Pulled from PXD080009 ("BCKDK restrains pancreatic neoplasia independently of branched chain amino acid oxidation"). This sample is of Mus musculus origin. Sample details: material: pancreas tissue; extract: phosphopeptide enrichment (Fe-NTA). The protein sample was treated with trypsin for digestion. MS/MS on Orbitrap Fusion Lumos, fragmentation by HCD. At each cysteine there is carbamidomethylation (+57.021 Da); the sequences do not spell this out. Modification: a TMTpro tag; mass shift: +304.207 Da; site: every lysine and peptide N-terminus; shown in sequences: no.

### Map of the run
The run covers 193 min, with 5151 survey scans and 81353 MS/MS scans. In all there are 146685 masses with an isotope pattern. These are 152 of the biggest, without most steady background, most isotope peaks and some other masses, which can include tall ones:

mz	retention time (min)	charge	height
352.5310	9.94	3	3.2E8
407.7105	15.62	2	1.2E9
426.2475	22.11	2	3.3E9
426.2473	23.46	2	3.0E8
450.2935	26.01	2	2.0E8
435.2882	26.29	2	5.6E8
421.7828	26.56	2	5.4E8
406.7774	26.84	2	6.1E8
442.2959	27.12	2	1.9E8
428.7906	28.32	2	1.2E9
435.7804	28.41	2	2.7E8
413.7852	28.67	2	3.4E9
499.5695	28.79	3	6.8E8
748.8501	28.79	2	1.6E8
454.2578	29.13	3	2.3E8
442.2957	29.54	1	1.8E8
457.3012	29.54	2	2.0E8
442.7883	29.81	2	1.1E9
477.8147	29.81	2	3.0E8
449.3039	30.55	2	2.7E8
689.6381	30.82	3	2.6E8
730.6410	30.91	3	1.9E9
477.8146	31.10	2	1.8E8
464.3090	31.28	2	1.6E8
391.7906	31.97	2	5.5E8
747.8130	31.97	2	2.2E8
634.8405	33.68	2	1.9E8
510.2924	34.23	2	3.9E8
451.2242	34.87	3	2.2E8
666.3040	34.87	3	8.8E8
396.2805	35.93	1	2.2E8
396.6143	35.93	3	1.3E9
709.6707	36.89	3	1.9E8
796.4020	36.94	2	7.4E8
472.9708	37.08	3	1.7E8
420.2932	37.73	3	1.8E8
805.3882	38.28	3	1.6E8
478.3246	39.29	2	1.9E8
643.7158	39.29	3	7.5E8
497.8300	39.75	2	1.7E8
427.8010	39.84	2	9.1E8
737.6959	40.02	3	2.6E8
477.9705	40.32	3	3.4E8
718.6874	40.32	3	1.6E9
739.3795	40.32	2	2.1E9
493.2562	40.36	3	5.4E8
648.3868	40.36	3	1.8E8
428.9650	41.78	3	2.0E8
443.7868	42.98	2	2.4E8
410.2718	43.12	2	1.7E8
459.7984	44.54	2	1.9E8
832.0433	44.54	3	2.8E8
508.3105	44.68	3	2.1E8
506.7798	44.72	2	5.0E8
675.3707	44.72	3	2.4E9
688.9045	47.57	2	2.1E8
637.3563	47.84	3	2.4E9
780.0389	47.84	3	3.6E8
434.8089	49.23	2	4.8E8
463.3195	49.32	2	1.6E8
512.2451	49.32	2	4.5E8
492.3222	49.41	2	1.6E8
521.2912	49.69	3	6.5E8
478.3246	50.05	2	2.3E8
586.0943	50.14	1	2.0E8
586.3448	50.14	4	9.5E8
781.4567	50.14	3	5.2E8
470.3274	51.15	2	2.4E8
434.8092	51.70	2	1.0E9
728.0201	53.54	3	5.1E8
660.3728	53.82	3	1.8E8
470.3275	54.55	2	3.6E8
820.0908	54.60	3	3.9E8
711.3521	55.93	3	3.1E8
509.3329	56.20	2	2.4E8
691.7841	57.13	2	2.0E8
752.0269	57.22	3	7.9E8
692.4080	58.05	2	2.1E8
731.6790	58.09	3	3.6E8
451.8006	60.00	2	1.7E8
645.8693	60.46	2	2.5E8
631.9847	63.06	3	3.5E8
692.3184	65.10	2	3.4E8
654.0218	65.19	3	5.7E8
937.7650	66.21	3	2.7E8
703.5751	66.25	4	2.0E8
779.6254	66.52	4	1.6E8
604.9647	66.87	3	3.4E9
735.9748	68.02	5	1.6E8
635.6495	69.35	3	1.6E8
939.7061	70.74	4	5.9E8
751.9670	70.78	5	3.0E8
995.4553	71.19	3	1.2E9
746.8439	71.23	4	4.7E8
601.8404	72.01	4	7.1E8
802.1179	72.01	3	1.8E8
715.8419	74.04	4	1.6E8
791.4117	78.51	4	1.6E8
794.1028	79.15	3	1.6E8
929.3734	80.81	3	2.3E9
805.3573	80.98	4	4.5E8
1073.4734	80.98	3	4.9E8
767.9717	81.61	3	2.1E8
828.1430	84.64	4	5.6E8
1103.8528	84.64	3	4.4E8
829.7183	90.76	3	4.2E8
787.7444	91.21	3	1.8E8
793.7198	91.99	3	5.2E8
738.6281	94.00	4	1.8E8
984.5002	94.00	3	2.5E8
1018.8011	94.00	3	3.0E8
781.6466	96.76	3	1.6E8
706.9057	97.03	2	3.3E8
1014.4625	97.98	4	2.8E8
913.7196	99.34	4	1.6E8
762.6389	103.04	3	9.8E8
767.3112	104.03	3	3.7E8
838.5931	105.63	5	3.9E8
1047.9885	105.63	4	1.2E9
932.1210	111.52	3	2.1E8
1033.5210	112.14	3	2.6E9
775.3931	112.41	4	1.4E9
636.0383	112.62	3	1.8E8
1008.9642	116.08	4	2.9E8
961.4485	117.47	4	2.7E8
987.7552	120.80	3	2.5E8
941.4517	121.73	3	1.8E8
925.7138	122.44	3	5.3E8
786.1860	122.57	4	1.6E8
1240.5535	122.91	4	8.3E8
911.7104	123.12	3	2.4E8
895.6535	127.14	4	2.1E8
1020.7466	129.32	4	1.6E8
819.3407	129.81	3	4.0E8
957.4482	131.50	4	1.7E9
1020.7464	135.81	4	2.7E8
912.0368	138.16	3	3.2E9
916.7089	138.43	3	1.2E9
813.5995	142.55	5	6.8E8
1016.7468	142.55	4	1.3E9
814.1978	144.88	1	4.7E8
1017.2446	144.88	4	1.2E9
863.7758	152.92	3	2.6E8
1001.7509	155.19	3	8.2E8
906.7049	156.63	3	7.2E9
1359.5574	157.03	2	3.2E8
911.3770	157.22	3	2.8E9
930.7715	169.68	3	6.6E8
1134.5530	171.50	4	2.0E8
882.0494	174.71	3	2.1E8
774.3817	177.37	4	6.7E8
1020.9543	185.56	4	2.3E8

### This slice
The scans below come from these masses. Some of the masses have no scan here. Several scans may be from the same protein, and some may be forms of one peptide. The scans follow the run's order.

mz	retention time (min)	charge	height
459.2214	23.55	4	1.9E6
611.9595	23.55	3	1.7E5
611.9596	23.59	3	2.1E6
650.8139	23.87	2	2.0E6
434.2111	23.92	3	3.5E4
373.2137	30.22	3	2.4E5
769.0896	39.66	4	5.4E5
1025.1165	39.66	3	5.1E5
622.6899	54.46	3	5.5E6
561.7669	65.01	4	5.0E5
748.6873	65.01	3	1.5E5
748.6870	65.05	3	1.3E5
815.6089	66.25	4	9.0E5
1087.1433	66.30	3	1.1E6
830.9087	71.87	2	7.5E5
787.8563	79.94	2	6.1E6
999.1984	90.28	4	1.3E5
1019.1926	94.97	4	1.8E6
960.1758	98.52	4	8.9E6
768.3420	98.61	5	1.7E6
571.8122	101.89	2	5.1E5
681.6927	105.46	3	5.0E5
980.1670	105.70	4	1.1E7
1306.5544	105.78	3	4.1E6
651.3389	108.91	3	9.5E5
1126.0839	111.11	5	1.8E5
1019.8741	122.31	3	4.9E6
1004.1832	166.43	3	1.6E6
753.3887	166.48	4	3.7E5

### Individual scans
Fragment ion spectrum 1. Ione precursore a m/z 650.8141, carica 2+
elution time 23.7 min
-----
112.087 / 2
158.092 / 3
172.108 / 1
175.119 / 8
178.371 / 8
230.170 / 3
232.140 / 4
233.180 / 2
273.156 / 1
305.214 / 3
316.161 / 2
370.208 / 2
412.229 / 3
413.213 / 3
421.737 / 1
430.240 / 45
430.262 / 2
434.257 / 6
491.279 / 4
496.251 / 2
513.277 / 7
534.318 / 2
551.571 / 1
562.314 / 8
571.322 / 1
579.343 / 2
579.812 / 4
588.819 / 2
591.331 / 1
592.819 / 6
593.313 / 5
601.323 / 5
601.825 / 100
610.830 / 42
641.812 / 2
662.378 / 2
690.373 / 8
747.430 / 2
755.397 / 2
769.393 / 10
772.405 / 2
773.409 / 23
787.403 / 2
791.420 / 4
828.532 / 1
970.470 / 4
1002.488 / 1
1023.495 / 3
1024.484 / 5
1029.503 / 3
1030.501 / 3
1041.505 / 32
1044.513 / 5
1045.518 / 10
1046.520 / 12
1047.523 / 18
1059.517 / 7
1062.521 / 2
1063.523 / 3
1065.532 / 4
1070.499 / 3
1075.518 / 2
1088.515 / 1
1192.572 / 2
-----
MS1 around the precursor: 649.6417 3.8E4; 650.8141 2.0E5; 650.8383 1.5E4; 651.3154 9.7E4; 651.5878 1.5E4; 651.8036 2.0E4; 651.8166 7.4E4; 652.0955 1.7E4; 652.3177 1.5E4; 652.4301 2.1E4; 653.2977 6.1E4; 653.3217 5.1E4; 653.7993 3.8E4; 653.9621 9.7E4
Peak identities:
  175.12 y1
  232.14 y2
  430.24 y4
  434.26 b1
  491.28 b2
  562.31 b3
  690.37 b4
  158.09 y1-NH3
  316.16 y3-NH3
  412.23 y4-H2O
  413.21 y4-NH3
  513.28 y5-H3PO4
  769.39 y8-H3PO4
  773.41 b5-H3PO4
  534.32 a3
  662.38 a4
  601.83 parent-H3PO4 2+
  641.81 parent-H2O 2+
  112.09 R-NH3 immonium
  305.21 intact tag
Interpretation: EGAQT[Phospho]PTGR, very strong, 99%
From: Mediator of DNA damage checkpoint protein 1 (Mdc1, Q5PSV9)

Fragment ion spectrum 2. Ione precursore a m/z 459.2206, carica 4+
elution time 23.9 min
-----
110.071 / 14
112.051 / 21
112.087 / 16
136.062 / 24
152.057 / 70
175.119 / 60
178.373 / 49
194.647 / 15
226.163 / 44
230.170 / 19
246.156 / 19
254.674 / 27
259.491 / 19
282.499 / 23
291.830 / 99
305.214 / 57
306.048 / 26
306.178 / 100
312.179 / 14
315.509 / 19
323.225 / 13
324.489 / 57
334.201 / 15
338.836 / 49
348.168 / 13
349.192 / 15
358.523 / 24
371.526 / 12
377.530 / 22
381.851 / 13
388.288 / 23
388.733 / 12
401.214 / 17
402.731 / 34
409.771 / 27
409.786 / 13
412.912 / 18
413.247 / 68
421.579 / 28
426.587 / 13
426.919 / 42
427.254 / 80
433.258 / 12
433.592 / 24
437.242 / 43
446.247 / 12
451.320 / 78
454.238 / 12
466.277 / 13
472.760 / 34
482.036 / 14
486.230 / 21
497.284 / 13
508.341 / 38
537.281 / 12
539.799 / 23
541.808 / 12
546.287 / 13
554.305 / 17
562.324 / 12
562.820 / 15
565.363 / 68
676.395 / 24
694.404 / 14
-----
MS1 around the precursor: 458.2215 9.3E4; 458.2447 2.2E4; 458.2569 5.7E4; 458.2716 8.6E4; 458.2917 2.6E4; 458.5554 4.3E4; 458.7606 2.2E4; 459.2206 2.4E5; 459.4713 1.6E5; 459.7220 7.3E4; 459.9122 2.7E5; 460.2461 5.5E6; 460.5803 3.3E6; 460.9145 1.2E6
Peak identities:
  451.32 y1
  226.16 y1 2+
  508.34 y2
  254.67 y2 2+
  565.36 y3
  694.40 y4
  676.40 y4-H2O
  334.20 b3-H3PO4 2+
  402.73 b4-H3PO4 2+
  486.23 b5-H3PO4 2+
  110.07 H immonium
  112.09 R-NH3 immonium
  305.21 intact tag
Interpretation: HRS[Phospho]HS[Phospho]AEGGK, very strong, 99%
From: Cyclin-dependent kinase 11B (Cdk11b, P24788)

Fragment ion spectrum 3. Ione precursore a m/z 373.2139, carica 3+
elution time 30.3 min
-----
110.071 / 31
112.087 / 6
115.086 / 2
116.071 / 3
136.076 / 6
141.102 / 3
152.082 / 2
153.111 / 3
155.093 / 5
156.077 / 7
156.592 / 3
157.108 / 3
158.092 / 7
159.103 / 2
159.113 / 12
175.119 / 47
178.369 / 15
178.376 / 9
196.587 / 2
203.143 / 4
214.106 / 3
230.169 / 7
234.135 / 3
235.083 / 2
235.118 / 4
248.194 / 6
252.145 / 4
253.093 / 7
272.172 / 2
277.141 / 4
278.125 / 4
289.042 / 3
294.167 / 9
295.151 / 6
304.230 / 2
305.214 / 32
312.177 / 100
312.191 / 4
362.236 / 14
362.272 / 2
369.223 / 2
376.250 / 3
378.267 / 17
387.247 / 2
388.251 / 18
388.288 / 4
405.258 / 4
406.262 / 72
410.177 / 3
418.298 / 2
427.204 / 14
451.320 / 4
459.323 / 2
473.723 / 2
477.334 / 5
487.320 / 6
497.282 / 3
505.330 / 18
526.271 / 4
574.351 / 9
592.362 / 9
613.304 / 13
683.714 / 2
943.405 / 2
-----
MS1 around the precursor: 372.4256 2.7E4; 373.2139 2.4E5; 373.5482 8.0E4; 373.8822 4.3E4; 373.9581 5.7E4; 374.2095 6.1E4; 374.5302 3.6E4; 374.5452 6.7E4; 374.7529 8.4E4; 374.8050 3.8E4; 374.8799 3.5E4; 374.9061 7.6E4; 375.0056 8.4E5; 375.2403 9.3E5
Peak identities:
  175.12 y1
  312.18 y2
  156.59 y2 2+
  427.20 y3
  214.11 y3 2+
  526.27 y4
  613.30 y5
  406.26 b1
  505.33 b2
  592.36 b3
  157.11 y1-H2O
  158.09 y1-NH3
  294.17 y2-H2O
  295.15 y2-NH3
  410.18 y3-NH3
  487.32 b2-H2O
  574.35 b3-H2O
  378.27 a1
  477.33 a2
  253.09 int(DH)
  110.07 H immonium
  112.09 R-NH3 immonium
  305.21 intact tag
Interpretation: TVSVDHR, very strong, 99%
From: Translocon-associated protein subunit delta (Ssr4, Q62186)

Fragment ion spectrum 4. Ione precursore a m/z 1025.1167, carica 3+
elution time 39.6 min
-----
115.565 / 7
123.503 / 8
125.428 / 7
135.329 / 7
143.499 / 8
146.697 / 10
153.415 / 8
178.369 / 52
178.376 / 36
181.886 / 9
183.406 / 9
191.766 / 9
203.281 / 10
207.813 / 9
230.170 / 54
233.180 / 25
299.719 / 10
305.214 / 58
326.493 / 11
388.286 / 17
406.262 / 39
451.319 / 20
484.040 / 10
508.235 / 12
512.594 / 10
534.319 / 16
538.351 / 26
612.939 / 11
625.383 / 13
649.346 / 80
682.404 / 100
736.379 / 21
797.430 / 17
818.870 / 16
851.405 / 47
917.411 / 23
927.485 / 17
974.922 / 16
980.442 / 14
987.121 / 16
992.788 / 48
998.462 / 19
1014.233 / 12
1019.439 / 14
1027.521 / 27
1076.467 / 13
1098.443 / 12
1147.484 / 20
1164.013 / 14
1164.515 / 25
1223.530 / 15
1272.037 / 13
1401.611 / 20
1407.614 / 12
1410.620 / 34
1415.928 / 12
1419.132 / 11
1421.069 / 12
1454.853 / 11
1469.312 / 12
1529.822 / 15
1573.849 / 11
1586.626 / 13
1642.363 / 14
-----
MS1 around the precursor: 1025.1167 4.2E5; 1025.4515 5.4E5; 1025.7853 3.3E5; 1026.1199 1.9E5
Peak identities:
  451.32 y1
  538.35 y2
  625.38 y3
  682.40 y4
  797.43 y5
  1027.52 y7
  406.26 b1
  534.32 b2
  649.35 b3
  736.38 b4
  851.41 b5
  980.44 b6
  1223.53 b8
  818.87 b11 2+
  998.46 y15-H3PO4 2+
  1164.01 y18-H3PO4 2+
  917.41 b13-H3PO4 2+
  974.92 b14-H3PO4 2+
  1147.48 b17-H3PO4 2+
  1019.44 parent-NH3 3+
  305.21 intact tag
  1164.52 y18-H3PO4 2+ isotope
Interpretation: TQDSDENEQERQS[Phospho]DTEDGSSK, very strong, 99%
From: Protein phosphatase 1 regulatory subunit 12A (Ppp1r12a, Q9DBR7)

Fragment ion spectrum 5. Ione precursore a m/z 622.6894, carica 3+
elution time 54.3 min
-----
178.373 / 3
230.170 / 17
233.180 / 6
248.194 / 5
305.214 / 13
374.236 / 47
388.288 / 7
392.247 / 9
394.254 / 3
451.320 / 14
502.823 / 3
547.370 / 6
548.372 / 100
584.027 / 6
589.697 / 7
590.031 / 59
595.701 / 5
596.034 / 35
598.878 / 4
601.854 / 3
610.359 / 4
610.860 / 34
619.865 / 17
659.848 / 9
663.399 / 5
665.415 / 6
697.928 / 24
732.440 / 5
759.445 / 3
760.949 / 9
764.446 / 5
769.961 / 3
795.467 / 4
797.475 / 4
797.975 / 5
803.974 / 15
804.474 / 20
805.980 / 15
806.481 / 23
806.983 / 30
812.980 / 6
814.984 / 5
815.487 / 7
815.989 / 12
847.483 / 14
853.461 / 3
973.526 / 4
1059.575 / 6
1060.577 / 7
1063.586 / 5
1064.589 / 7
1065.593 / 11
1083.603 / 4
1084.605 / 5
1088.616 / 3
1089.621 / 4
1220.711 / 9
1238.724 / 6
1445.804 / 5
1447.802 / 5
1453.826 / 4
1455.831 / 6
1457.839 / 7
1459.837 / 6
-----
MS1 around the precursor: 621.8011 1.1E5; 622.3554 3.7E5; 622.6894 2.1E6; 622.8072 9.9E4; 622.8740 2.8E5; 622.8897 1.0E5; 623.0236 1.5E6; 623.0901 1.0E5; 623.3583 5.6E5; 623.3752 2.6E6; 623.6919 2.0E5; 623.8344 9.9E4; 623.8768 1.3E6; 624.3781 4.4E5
Peak identities:
  451.32 y1
  548.37 y2
  663.40 y3
  764.45 y4
  598.88 y5 2+
  697.93 y7 2+
  659.85 b6 2+
  1084.61 b4-H2O
  502.82 b4-H3PO4 2+
  1220.71 b6-H3PO4
  610.86 b6-H3PO4 2+
  590.03 parent-H3PO4 3+
  847.48 int(PTKTD)
  305.21 intact tag
Interpretation: S[Phospho]PTKTDPK, very strong, 98%
From: DBIRD complex subunit ZNF326 (Znf326, O88291)

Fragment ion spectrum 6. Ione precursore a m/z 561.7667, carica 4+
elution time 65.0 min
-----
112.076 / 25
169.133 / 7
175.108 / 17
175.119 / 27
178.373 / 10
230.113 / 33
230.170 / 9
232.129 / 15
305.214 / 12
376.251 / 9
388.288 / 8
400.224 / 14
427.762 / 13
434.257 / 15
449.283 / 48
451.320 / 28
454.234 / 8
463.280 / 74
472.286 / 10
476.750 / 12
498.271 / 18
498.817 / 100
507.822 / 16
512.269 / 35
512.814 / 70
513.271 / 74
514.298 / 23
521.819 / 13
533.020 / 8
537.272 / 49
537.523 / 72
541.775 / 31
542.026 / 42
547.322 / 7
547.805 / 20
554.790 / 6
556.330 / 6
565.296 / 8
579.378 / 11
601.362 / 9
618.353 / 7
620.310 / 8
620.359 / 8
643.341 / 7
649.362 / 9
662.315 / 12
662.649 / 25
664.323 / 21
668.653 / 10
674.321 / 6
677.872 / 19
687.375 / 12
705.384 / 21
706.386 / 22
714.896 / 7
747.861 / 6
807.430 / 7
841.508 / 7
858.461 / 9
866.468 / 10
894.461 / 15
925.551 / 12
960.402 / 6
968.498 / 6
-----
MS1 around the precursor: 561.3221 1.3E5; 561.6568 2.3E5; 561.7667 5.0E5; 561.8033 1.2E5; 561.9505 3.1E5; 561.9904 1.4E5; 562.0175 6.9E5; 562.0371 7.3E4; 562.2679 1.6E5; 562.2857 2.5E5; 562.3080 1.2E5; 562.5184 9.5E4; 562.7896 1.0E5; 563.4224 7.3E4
Peak identities:
  175.12 y1
  514.30 y4
  643.34 y5
  400.22 y6 2+
  513.27 y8 2+
  434.26 b1
  565.30 b2
  454.23 b5 2+
  554.79 y9-H3PO4 2+
  620.31 y10-H3PO4 2+
  674.32 b9-H3PO4 2+
  537.27 parent-H3PO4 4+
  305.21 intact tag
  537.52 parent-H3PO4 4+ isotope
Interpretation: EMADRMT[Phospho]PEREPLER, very strong, 99%
From: Mediator of DNA damage checkpoint protein 1 (Mdc1, Q5PSV9)

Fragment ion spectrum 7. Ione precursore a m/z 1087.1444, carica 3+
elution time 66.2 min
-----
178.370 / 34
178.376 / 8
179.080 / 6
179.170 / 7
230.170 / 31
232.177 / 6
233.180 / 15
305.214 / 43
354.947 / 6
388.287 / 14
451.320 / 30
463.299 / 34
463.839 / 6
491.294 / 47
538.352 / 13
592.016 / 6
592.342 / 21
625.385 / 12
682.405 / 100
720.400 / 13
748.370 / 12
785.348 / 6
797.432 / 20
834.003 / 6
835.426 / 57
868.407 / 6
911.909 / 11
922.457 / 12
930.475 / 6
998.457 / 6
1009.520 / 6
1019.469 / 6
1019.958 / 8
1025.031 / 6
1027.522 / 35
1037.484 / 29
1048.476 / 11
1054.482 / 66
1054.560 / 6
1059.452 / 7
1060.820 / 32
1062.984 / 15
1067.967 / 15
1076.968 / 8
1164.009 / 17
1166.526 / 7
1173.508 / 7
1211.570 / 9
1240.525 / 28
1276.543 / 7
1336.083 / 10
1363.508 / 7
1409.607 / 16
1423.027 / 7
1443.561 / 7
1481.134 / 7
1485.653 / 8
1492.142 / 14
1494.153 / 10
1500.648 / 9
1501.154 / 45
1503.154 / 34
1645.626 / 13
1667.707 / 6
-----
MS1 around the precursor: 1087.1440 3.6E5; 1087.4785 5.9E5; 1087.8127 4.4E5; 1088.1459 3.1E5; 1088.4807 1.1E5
Against scan 4, the neutral mass is about 186.08 Da heavier. The peaks in common include scan 4's y1, y2, y3, y4, y5 and y7. Shifted by that mass: scan 4's b1 to 592.34 (b2 here), b2 to 720.40 (b3 here), b3 to 835.43 (b4 here), b4 to 922.46 (b5 here), b5 to 1037.48 (b6 here).
Peak identities:
  451.32 y1
  538.35 y2
  625.39 y3
  682.41 y4
  797.43 y5
  1027.52 y7
  491.29 b1
  592.34 b2
  720.40 b3
  835.43 b4
  922.46 b5
  1037.48 b6
  1166.53 b7
  1409.61 b9
  911.91 b12 2+
  1009.52 y7-H2O
  1211.57 y9-H3PO4
  748.37 y11-H3PO4 2+
  998.46 y15-H3PO4 2+
  1062.98 y16-H3PO4 2+
  1164.01 y18-H3PO4 2+
  1336.08 y21-H3PO4 2+
  1019.47 b6-H2O
  1067.97 b15-H3PO4 2+
  1240.53 b18-H3PO4 2+
  463.30 a1
  1054.48 parent-H3PO4 3+
  305.21 intact tag
Interpretation: WTQDSDENEQERQS[Phospho]DTEDGSSK, very strong, 98%
From: Protein phosphatase 1 regulatory subunit 12A (Ppp1r12a, Q9DBR7)

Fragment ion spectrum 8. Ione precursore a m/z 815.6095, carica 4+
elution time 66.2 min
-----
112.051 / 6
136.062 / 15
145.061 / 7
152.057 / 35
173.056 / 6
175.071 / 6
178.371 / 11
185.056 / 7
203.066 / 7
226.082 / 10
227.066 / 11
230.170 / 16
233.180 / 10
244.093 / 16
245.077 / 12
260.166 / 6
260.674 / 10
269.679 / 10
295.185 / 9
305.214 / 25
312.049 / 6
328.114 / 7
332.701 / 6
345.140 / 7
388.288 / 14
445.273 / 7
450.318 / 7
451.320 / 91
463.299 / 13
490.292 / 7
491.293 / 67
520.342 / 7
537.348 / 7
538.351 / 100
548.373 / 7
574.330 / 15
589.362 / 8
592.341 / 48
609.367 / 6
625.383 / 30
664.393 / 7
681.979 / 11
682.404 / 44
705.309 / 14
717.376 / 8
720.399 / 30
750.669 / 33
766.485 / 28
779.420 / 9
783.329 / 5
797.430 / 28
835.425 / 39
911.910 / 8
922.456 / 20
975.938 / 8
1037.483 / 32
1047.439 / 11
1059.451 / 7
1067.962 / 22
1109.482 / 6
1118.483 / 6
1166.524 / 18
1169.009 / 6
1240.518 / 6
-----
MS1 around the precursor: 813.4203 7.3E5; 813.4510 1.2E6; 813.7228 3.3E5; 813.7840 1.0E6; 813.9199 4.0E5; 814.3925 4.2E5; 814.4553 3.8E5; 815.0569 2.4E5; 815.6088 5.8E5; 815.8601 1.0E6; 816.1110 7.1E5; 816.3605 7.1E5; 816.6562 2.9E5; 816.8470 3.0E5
Same neutral mass as scan 7, at another charge and at about the same time. The peaks in common include that scan's b6, b7, b12 2+, y1, y2, y3, y4 and y5.
Peak identities:
  451.32 y1
  538.35 y2
  269.68 y2 2+
  625.38 y3
  682.40 y4
  797.43 y5
  1047.44 y15 2+
  491.29 b1
  592.34 b2
  720.40 b3
  835.43 b4
  922.46 b5
  1037.48 b6
  1166.52 b7
  911.91 b12 2+
  975.94 b13 2+
  520.34 y2-H2O
  260.67 y2-H2O 2+
  664.39 y4-H2O
  332.70 y4-H2O 2+
  779.42 y5-H2O
  574.33 b2-H2O
  1067.96 b15-H3PO4 2+
  1118.48 b16-H3PO4 2+
  1240.52 b18-H3PO4 2+
  463.30 a1
  145.06 int(GS)
  173.06 int(DG)
  175.07 int(SS)
  185.06 int(DS-H2O)
  203.07 int(DS)
  227.07 int(DE-H2O)
  244.09 int(QD)
  245.08 int(DE)
  345.14 int(TQD)
  305.21 intact tag
Interpretation: WTQDSDENEQERQS[Phospho]DTEDGSSK, strong, 90% / WTQDSDENEQERQSDT[Phospho]EDGSSK, very weak, 10%
The peaks do not settle the modification site.
From: Protein phosphatase 1 regulatory subunit 12A (Ppp1r12a, Q9DBR7)

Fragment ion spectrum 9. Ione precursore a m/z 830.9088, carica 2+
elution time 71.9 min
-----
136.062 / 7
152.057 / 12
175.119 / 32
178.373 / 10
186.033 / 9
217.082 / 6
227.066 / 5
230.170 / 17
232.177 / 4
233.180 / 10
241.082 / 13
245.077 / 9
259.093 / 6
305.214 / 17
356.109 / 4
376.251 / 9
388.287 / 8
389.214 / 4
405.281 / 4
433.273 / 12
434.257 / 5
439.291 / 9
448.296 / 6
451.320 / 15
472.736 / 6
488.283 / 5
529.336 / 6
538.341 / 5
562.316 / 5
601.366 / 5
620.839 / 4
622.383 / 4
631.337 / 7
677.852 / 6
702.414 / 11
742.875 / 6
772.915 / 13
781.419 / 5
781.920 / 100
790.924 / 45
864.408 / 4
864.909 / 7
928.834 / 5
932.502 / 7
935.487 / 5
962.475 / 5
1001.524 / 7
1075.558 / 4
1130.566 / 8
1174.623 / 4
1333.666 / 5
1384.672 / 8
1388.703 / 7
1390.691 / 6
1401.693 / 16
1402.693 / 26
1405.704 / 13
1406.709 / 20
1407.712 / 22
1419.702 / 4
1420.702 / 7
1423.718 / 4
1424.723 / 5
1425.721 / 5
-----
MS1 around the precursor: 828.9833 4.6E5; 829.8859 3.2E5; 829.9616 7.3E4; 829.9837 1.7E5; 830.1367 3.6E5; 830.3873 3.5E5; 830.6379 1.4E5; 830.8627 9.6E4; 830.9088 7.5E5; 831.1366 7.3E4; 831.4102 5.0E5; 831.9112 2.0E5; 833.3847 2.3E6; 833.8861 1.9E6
Peak identities:
  175.12 y1
  389.21 y3
  488.28 y4
  601.37 y5
  702.41 y6
  932.50 y8
  433.27 b1
  562.32 b2
  1001.52 y9-H3PO4
  1130.57 y10-H3PO4
  631.34 b3-H3PO4
  962.48 b6-H3PO4
  1075.56 b7-H3PO4
  1174.62 b8-H3PO4
  405.28 a1
  781.92 parent-H3PO4 2+
  305.21 intact tag
Interpretation: QES[Phospho]TETLVVDR, very strong, 98%
From: TRAF3-interacting protein 1 (Traf3ip1, Q149C2)

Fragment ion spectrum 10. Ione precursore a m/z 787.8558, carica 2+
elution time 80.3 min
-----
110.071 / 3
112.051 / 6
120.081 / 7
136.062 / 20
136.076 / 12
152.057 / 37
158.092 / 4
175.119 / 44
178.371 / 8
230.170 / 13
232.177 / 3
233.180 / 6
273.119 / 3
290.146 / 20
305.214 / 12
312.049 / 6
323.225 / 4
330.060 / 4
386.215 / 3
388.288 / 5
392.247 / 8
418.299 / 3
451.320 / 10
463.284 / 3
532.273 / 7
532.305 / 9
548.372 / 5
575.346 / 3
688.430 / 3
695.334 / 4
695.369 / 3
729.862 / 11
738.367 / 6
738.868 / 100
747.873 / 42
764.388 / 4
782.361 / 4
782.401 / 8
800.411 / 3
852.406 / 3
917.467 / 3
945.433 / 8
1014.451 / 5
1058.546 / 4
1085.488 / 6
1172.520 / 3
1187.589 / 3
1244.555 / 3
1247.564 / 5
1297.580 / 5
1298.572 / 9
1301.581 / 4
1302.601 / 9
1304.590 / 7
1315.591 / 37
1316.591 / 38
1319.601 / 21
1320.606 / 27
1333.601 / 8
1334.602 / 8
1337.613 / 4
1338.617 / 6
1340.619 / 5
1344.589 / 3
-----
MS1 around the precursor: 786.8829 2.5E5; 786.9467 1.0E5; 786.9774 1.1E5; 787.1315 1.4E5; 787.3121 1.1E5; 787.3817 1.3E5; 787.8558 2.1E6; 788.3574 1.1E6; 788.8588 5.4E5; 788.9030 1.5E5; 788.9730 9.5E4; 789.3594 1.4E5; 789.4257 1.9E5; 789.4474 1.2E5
Peak identities:
  175.12 y1
  290.15 y2
  532.27 y4
  695.33 y5
  782.36 y6
  945.43 y7
  392.25 b1
  463.28 b2
  158.09 y1-NH3
  273.12 y2-NH3
  1014.45 y8-H3PO4
  1085.49 y9-H3PO4
  532.31 b3-H3PO4
  695.37 b4-H3PO4
  782.40 b5-H3PO4
  1058.55 b7-H3PO4
  1187.59 b8-H3PO4
  738.87 parent-H3PO4 2+
  136.08 Y immonium
  305.21 intact tag
Interpretation: SAS[Phospho]YSYLEDR, very strong, 99%
From: Protein phosphatase 1 regulatory subunit 12A (Ppp1r12a, Q9DBR7)

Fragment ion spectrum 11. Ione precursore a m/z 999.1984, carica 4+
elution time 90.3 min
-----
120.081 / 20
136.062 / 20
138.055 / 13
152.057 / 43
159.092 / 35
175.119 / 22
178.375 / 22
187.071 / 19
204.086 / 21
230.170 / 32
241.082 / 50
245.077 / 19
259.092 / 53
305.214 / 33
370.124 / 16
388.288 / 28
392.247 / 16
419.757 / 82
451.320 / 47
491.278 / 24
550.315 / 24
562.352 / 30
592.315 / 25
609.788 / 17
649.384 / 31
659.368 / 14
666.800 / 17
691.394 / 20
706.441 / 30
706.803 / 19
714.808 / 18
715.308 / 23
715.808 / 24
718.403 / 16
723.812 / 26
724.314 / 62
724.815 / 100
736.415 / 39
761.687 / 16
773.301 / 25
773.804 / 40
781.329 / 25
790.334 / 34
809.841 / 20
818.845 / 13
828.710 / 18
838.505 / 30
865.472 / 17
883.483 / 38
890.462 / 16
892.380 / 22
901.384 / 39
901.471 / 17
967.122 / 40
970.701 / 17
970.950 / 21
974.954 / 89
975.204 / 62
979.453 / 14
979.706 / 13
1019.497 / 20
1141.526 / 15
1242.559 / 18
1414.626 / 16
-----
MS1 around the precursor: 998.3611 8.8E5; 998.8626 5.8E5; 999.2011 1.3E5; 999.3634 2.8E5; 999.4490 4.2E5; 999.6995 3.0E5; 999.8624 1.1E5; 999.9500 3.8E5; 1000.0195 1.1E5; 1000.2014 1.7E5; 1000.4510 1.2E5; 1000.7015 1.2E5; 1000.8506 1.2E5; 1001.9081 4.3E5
Peak identities:
  175.12 y1
  838.51 y5
  419.76 y5 2+
  592.32 y8 2+
  392.25 b1
  550.32 b3
  649.38 b4
  736.42 b5
  883.48 b6
  724.82 y10-NH3 2+
  1019.50 y15-H3PO4 2+
  718.40 b5-H2O
  865.47 b6-H2O
  120.08 F immonium
  159.09 W immonium
  305.21 intact tag
Interpretation: STGVSFWTQDSDENEQERQS[Phospho]DTEDGSSKR, very weak, 35% / STGVSFWTQDS[Phospho]DENEQERQSDTEDGSSKR, very weak, 25% / STGVSFWT[Phospho]QDSDENEQERQSDTEDGSSKR, very weak, 25% / none of these, very weak, 15%
The peaks do not settle the modification site.
From: Protein phosphatase 1 regulatory subunit 12A (Ppp1r12a, Q9DBR7)

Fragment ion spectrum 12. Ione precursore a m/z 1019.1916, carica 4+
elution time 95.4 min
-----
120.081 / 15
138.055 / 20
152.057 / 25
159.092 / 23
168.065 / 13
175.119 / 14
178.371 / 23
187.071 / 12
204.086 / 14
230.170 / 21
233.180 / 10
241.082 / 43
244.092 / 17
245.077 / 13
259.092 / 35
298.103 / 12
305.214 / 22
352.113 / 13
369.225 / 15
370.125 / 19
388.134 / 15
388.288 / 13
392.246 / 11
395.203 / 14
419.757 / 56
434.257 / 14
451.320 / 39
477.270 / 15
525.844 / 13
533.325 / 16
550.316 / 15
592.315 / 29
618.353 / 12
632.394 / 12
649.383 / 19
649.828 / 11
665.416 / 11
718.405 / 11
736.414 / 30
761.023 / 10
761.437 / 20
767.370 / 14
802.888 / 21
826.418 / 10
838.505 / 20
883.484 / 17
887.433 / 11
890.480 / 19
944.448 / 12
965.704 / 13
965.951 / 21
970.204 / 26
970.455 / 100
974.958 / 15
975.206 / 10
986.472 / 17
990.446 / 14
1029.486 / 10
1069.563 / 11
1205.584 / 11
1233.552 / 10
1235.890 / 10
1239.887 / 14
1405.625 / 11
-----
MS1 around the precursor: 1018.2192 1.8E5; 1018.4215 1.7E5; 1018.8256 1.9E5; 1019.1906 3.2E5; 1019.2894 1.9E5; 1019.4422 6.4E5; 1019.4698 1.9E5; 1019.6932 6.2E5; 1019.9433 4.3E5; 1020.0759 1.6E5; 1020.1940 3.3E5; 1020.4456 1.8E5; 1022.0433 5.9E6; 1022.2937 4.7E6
Peak identities:
  175.12 y1
  838.51 y5
  419.76 y5 2+
  477.27 y6 2+
  592.32 y8 2+
  649.83 y9 2+
  392.25 b1
  550.32 b3
  649.38 b4
  736.41 b5
  883.48 b6
  1069.56 b7
  826.42 y12-H3PO4 2+
  718.41 b5-H2O
  120.08 F immonium
  159.09 W immonium
  305.21 intact tag
Interpretation: STGVSFWTQDS[Phospho]DENEQERQS[Phospho]DTEDGSSKR, weak, 55% / STGVSFWT[Phospho]QDSDENEQERQS[Phospho]DTEDGSSKR, very weak, 30% / none of these, very weak, 15%
The peaks do not settle the modification site.
From: Protein phosphatase 1 regulatory subunit 12A (Ppp1r12a, Q9DBR7)

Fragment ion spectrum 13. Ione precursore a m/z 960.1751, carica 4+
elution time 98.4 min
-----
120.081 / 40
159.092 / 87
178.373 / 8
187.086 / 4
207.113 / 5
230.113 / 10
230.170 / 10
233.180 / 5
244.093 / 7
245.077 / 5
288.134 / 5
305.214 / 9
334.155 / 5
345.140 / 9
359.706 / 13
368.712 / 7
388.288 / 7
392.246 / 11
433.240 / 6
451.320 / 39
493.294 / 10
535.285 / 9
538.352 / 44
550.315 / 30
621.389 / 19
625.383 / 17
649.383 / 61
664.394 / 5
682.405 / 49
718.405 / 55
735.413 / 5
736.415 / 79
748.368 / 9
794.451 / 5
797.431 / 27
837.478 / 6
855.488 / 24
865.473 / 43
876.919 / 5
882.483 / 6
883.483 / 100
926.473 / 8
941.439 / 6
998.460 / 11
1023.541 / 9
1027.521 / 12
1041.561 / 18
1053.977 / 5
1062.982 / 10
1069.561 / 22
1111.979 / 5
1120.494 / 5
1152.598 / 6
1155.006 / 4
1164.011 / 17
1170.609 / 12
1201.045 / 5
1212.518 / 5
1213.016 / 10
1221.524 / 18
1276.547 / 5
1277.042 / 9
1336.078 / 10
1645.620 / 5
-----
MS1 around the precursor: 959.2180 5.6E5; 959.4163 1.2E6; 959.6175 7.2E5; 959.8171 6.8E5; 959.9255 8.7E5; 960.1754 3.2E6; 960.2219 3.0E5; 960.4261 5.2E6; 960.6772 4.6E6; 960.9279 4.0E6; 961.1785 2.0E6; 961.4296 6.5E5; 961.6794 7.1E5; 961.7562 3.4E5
Against scan 7, this peptide measures about 578.26 Da heavier. Shared peaks include scan 7's y1, y2, y3, y4, y5 and y7. Shifted by that mass, divided by the ion's charge: that scan's b1 to 1069.56 (b7 here), b2 to 1170.61 (b8 here), b12 2+ to 1201.05 (b18 2+ here).
Peak identities:
  451.32 y1
  538.35 y2
  625.38 y3
  682.41 y4
  797.43 y5
  926.47 y6
  1027.52 y7
  1111.98 y16 2+
  392.25 b1
  493.29 b2
  550.32 b3
  649.38 b4
  736.42 b5
  883.48 b6
  1069.56 b7
  1170.61 b8
  1201.05 b18 2+
  664.39 y4-H2O
  748.37 y11-H3PO4 2+
  876.92 y13-H3PO4 2+
  941.44 y14-H3PO4 2+
  998.46 y15-H3PO4 2+
  1062.98 y16-H3PO4 2+
  1120.49 y17-H3PO4 2+
  1164.01 y18-H3PO4 2+
  1221.52 y19-H3PO4 2+
  1336.08 y21-H3PO4 2+
  718.41 b5-H2O
  865.47 b6-H2O
  1152.60 b8-H2O
  621.39 a4
  855.49 a6
  1041.56 a7
  230.11 int(TQ)
  244.09 int(QD)
  245.08 int(DE)
  288.13 int(WT)
  334.16 int(FW)
  345.14 int(TQD)
  120.08 F immonium
  159.09 W immonium
  305.21 intact tag
Interpretation: STGVSFWTQDSDENEQERQS[Phospho]DTEDGSSK, strong, 95%
From: Protein phosphatase 1 regulatory subunit 12A (Ppp1r12a, Q9DBR7)

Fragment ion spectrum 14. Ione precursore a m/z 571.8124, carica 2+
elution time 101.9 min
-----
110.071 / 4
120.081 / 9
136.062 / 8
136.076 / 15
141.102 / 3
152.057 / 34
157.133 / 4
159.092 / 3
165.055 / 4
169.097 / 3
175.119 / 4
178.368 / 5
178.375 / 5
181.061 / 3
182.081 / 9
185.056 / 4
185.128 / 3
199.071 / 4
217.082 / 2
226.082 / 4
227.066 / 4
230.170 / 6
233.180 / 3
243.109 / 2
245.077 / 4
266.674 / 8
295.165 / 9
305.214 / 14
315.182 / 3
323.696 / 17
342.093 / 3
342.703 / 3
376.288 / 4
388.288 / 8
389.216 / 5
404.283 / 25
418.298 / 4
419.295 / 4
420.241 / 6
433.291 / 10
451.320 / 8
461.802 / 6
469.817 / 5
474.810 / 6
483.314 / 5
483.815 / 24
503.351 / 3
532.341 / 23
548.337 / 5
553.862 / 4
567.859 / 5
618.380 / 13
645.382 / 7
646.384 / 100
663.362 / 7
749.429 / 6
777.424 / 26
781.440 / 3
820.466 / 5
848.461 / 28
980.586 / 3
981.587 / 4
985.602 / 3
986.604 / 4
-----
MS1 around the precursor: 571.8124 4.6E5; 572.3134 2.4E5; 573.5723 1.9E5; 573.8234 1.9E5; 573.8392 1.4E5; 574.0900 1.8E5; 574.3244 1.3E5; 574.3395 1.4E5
Peak identities:
  182.08 y1
  295.17 y2
  404.28 b1
  532.34 b2
  646.38 b3
  777.42 b4
  848.46 b5
  376.29 a1
  749.43 a4
  820.47 a5
  157.13 int(AL-CO)
  185.13 int(AL)
  243.11 int(QN)
  136.08 Y immonium
  305.21 intact tag
Interpretation: VQNMALY, very strong, 99%
From: Translocon-associated protein subunit delta (Ssr4, Q62186)

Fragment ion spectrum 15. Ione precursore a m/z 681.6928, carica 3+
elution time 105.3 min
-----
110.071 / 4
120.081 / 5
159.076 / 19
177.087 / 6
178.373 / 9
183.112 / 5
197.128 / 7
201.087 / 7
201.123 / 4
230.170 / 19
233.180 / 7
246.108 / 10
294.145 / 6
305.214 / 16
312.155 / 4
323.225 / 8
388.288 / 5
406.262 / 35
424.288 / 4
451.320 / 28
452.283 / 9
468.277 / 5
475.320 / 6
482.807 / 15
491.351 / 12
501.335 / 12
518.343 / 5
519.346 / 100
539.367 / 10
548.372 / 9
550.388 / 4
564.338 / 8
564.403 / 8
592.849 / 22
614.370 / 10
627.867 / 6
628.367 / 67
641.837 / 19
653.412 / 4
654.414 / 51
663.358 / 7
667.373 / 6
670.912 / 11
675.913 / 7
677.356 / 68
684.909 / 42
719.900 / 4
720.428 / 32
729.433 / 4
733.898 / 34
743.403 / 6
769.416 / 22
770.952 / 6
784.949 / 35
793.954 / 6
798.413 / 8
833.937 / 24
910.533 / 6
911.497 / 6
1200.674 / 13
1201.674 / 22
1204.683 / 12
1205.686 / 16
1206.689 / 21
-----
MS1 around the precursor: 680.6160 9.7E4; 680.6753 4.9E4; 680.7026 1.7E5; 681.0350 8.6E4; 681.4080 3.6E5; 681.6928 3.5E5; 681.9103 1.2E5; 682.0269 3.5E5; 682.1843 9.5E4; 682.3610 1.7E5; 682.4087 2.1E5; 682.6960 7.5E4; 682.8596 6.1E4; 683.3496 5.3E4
Peak identities:
  177.09 y2
  641.84 b6 2+
  677.36 b7 2+
  733.90 b8 2+
  769.42 b9 2+
  833.94 b10 2+
  159.08 y2-H2O
  246.11 y3-H2O
  482.81 b4-H3PO4 2+
  564.34 b5-H3PO4 2+
  592.85 b6-H3PO4 2+
  628.37 b7-H3PO4 2+
  684.91 b8-H3PO4 2+
  720.43 b9-H3PO4 2+
  784.95 b10-H3PO4 2+
  183.11 int(IS-H2O)
  201.09 int(AE)
  201.12 int(IS)
  305.21 intact tag
Interpretation: KTGS[Phospho]YGALAEISAS, moderate, 80% / KT[Phospho]GSYGALAEISAS, very weak, 15%
The peaks do not settle the modification site.
From: Protein phosphatase 1 regulatory subunit 12A (Ppp1r12a, Q9DBR7)

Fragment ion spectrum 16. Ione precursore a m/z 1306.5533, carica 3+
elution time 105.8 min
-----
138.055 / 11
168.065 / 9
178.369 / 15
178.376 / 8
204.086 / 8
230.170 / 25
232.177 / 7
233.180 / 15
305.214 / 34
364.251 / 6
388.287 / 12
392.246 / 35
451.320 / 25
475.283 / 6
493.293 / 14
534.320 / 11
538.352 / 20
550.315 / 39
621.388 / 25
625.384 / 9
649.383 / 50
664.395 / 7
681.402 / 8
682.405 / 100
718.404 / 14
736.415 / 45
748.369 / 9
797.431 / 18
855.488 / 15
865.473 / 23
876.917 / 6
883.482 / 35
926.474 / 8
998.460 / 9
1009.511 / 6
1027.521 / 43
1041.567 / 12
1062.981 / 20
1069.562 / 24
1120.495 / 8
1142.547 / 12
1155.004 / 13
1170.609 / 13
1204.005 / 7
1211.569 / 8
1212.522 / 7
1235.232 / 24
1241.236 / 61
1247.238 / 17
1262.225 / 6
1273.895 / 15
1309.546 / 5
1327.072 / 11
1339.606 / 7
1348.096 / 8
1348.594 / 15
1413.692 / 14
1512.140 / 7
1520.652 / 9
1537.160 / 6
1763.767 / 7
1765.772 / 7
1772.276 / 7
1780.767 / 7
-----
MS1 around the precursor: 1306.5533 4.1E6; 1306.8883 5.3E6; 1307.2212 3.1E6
Compared with scan 13, the neutral mass is about 79.97 Da heavier. Shared peaks include that scan's b8, y1, y2, y3, y4, y5, y6 and y7.
Peak identities:
  451.32 y1
  538.35 y2
  625.38 y3
  682.41 y4
  797.43 y5
  926.47 y6
  1027.52 y7
  1142.55 y8
  1309.55 y9
  392.25 b1
  493.29 b2
  550.32 b3
  649.38 b4
  736.42 b5
  883.48 b6
  1069.56 b7
  1170.61 b8
  1413.69 b10
  664.40 y4-H2O
  1009.51 y7-H2O
  1211.57 y9-H3PO4
  748.37 y11-H3PO4 2+
  876.92 y13-H3PO4 2+
  998.46 y15-H3PO4 2+
  1062.98 y16-H3PO4 2+
  1120.50 y17-H3PO4 2+
  1204.01 y18-H3PO4 2+
  475.28 b2-H2O
  718.40 b5-H2O
  865.47 b6-H2O
  364.25 a1
  621.39 a4
  855.49 a6
  1041.57 a7
  1273.90 parent-H3PO4 3+
  305.21 intact tag
Interpretation: STGVSFWTQDS[Phospho]DENEQERQS[Phospho]DTEDGSSK, very strong, 98%
From: Protein phosphatase 1 regulatory subunit 12A (Ppp1r12a, Q9DBR7)

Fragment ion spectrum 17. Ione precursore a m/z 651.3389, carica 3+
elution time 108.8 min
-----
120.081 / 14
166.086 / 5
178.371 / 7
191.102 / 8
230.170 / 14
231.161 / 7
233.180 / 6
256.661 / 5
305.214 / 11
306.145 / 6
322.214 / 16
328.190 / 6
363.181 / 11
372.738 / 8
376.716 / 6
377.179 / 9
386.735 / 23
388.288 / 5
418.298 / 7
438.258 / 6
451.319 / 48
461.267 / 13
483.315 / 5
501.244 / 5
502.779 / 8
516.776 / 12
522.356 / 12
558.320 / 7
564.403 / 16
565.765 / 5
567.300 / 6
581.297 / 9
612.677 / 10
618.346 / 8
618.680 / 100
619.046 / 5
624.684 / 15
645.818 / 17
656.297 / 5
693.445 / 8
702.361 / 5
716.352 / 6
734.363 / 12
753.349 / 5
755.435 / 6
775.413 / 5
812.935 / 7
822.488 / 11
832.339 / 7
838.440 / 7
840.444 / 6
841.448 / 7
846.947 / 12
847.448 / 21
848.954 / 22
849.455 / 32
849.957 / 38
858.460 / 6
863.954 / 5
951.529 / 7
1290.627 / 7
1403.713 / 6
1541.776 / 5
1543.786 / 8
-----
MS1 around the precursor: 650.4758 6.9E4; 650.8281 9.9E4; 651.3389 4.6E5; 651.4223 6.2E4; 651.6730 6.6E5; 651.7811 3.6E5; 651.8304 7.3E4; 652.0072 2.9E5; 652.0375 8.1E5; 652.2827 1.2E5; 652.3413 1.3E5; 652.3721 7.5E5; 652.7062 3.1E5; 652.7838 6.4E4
Peak identities:
  451.32 y1
  564.40 y2
  693.45 y3
  822.49 y4
  951.53 y5
  231.16 b1 2+
  501.24 b5 2+
  565.77 b6 2+
  322.21 b3-H3PO4 2+
  386.74 b4-H3PO4 2+
  516.78 b6-H3PO4 2+
  581.30 b7-H3PO4 2+
  1290.63 b8-H3PO4
  645.82 b8-H3PO4 2+
  1403.71 b9-H3PO4
  702.36 b9-H3PO4 2+
  618.68 parent-H3PO4 3+
  305.21 intact tag
Interpretation: RIS[Phospho]EMEEELK, very strong, 99%
From: Protein phosphatase 1 regulatory subunit 12A (Ppp1r12a, Q9DBR7)

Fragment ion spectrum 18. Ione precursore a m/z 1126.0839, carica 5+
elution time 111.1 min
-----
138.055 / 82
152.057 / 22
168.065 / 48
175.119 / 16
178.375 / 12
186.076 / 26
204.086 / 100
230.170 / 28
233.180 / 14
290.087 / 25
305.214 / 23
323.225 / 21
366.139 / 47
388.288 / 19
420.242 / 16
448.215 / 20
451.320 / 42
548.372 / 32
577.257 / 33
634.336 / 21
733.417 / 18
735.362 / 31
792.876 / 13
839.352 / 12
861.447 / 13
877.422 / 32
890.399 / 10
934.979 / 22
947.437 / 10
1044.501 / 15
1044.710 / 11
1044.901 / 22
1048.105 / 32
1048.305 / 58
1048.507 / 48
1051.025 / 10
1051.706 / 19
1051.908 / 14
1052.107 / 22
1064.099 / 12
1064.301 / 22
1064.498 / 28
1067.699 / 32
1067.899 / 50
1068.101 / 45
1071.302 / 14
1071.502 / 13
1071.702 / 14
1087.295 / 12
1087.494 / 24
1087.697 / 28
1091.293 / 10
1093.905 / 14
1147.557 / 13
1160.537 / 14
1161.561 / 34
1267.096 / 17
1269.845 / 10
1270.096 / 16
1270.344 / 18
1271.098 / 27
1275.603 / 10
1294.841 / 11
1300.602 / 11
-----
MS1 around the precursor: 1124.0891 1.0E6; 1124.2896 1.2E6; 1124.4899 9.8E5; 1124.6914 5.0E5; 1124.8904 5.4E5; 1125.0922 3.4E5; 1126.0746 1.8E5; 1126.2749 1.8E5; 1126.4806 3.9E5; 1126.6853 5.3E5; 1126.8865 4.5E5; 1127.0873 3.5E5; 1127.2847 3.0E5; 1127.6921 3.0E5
Peak identities: none made
Interpretation: unassigned

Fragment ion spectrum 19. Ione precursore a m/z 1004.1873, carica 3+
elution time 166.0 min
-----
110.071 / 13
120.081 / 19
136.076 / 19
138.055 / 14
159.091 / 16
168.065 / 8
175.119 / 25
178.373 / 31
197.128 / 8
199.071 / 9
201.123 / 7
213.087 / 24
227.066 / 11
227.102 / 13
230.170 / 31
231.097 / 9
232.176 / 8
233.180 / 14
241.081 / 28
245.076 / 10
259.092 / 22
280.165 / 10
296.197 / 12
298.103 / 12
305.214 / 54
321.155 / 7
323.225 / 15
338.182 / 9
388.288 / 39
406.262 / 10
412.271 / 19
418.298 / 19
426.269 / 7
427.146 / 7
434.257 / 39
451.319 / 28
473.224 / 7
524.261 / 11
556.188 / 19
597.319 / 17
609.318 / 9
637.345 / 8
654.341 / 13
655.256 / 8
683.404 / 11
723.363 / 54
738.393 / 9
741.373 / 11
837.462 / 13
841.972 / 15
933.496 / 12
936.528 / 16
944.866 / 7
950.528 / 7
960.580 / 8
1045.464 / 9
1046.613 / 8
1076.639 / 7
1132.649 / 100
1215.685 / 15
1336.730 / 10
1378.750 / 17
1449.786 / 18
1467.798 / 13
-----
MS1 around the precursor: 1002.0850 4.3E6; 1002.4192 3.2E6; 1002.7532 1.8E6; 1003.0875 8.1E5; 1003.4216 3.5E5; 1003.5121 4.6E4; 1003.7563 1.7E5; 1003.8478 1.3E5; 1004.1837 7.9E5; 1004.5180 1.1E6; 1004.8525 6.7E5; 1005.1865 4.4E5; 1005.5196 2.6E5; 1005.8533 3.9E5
Peak identities:
  175.12 y1
  338.18 y2
  524.26 y3
  637.35 y4
  738.39 y5
  837.46 y6
  936.53 y7
  1132.65 y9
  434.26 b1
  597.32 b2
  654.34 b3
  321.16 y2-NH3
  1215.69 y10-H3PO4
  1378.75 y11-H3PO4
  1449.79 y12-H3PO4
  1046.61 y15-H3PO4 2+
  723.36 b4-H3PO4
  933.50 b6-H3PO4
  683.40 b7-H3PO4 2+
  406.26 a1
  197.13 int(PV)
  201.12 int(VT)
  296.20 int(PVV)
  136.08 Y immonium
  159.09 W immonium
  305.21 intact tag
Interpretation: EYGS[Phospho]PLKAYT[Phospho]PVVVTLWYR, very strong, 99%
From: Cyclin-dependent kinase 11B (Cdk11b, P24788)

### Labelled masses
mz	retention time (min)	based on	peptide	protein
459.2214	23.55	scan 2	HRS[Phospho]HS[Phospho]AEGGK	Cdk11b
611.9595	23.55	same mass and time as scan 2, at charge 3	HRS[Phospho]HS[Phospho]AEGGK	Cdk11b
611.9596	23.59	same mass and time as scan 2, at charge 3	HRS[Phospho]HS[Phospho]AEGGK	Cdk11b
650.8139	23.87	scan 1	EGAQT[Phospho]PTGR	Mdc1
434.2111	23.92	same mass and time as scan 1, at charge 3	EGAQT[Phospho]PTGR	Mdc1
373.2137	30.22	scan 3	TVSVDHR	Ssr4
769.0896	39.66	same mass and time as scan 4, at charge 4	TQDSDENEQERQS[Phospho]DTEDGSSK	Ppp1r12a
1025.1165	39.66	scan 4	TQDSDENEQERQS[Phospho]DTEDGSSK	Ppp1r12a
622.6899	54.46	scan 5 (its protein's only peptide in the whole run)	S[Phospho]PTKTDPK	Znf326 (rests on one peptide)
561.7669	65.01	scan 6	EMADRMT[Phospho]PEREPLER	Mdc1
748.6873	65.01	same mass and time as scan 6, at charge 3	EMADRMT[Phospho]PEREPLER	Mdc1
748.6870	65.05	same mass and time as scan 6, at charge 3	EMADRMT[Phospho]PEREPLER	Mdc1
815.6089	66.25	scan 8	WTQDSDENEQERQS[Phospho]DTEDGSSK (site uncertain)	Ppp1r12a
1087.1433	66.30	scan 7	WTQDSDENEQERQS[Phospho]DTEDGSSK	Ppp1r12a
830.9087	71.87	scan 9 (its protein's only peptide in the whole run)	QES[Phospho]TETLVVDR	Traf3ip1 (rests on one peptide)
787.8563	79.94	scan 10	SAS[Phospho]YSYLEDR	Ppp1r12a
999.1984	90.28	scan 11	STGVSFWTQDSDENEQERQS[Phospho]DTEDGSSKR (site uncertain)	Ppp1r12a
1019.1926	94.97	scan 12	STGVSFWTQDS[Phospho]DENEQERQS[Phospho]DTEDGSSKR (site uncertain)	Ppp1r12a
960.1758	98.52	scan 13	STGVSFWTQDSDENEQERQS[Phospho]DTEDGSSK	Ppp1r12a
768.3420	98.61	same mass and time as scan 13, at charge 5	STGVSFWTQDSDENEQERQS[Phospho]DTEDGSSK	Ppp1r12a
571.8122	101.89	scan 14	VQNMALY	Ssr4
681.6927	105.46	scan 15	KTGS[Phospho]YGALAEISAS (site uncertain)	Ppp1r12a
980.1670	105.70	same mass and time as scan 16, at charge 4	STGVSFWTQDS[Phospho]DENEQERQS[Phospho]DTEDGSSK	Ppp1r12a
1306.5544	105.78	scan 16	STGVSFWTQDS[Phospho]DENEQERQS[Phospho]DTEDGSSK	Ppp1r12a
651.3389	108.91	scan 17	RIS[Phospho]EMEEELK	Ppp1r12a
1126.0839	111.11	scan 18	unlabelled	-
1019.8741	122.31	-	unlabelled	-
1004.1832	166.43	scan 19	EYGS[Phospho]PLKAYT[Phospho]PVVVTLWYR	Cdk11b
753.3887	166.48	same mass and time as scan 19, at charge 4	EYGS[Phospho]PLKAYT[Phospho]PVVVTLWYR	Cdk11b

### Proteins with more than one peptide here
- Scans 1 and 6: 2 peptides of Mediator of DNA damage checkpoint protein 1 (Mdc1, Q5PSV9). These scans cover residues 619-627 and 776-790 of its 1707 residues.
- Scans 2 and 19: 2 peptides of Cyclin-dependent kinase 11B (Cdk11b, P24788). These scans cover residues 111-120 and 575-593 of its 784 residues.
- Scans 3 and 14: 2 peptides of Translocon-associated protein subunit delta (Ssr4, Q62186). These scans cover residues 60-66 and 132-138 of its 172 residues.
- Scans 4, 7, 8, 10, 11, 12, 13, 15, 16 and 17: 7 peptides of Protein phosphatase 1 regulatory subunit 12A (Ppp1r12a, Q9DBR7). These scans cover residues 442-455, 851-879, 907-916 and 992-1001 of its 1029 residues.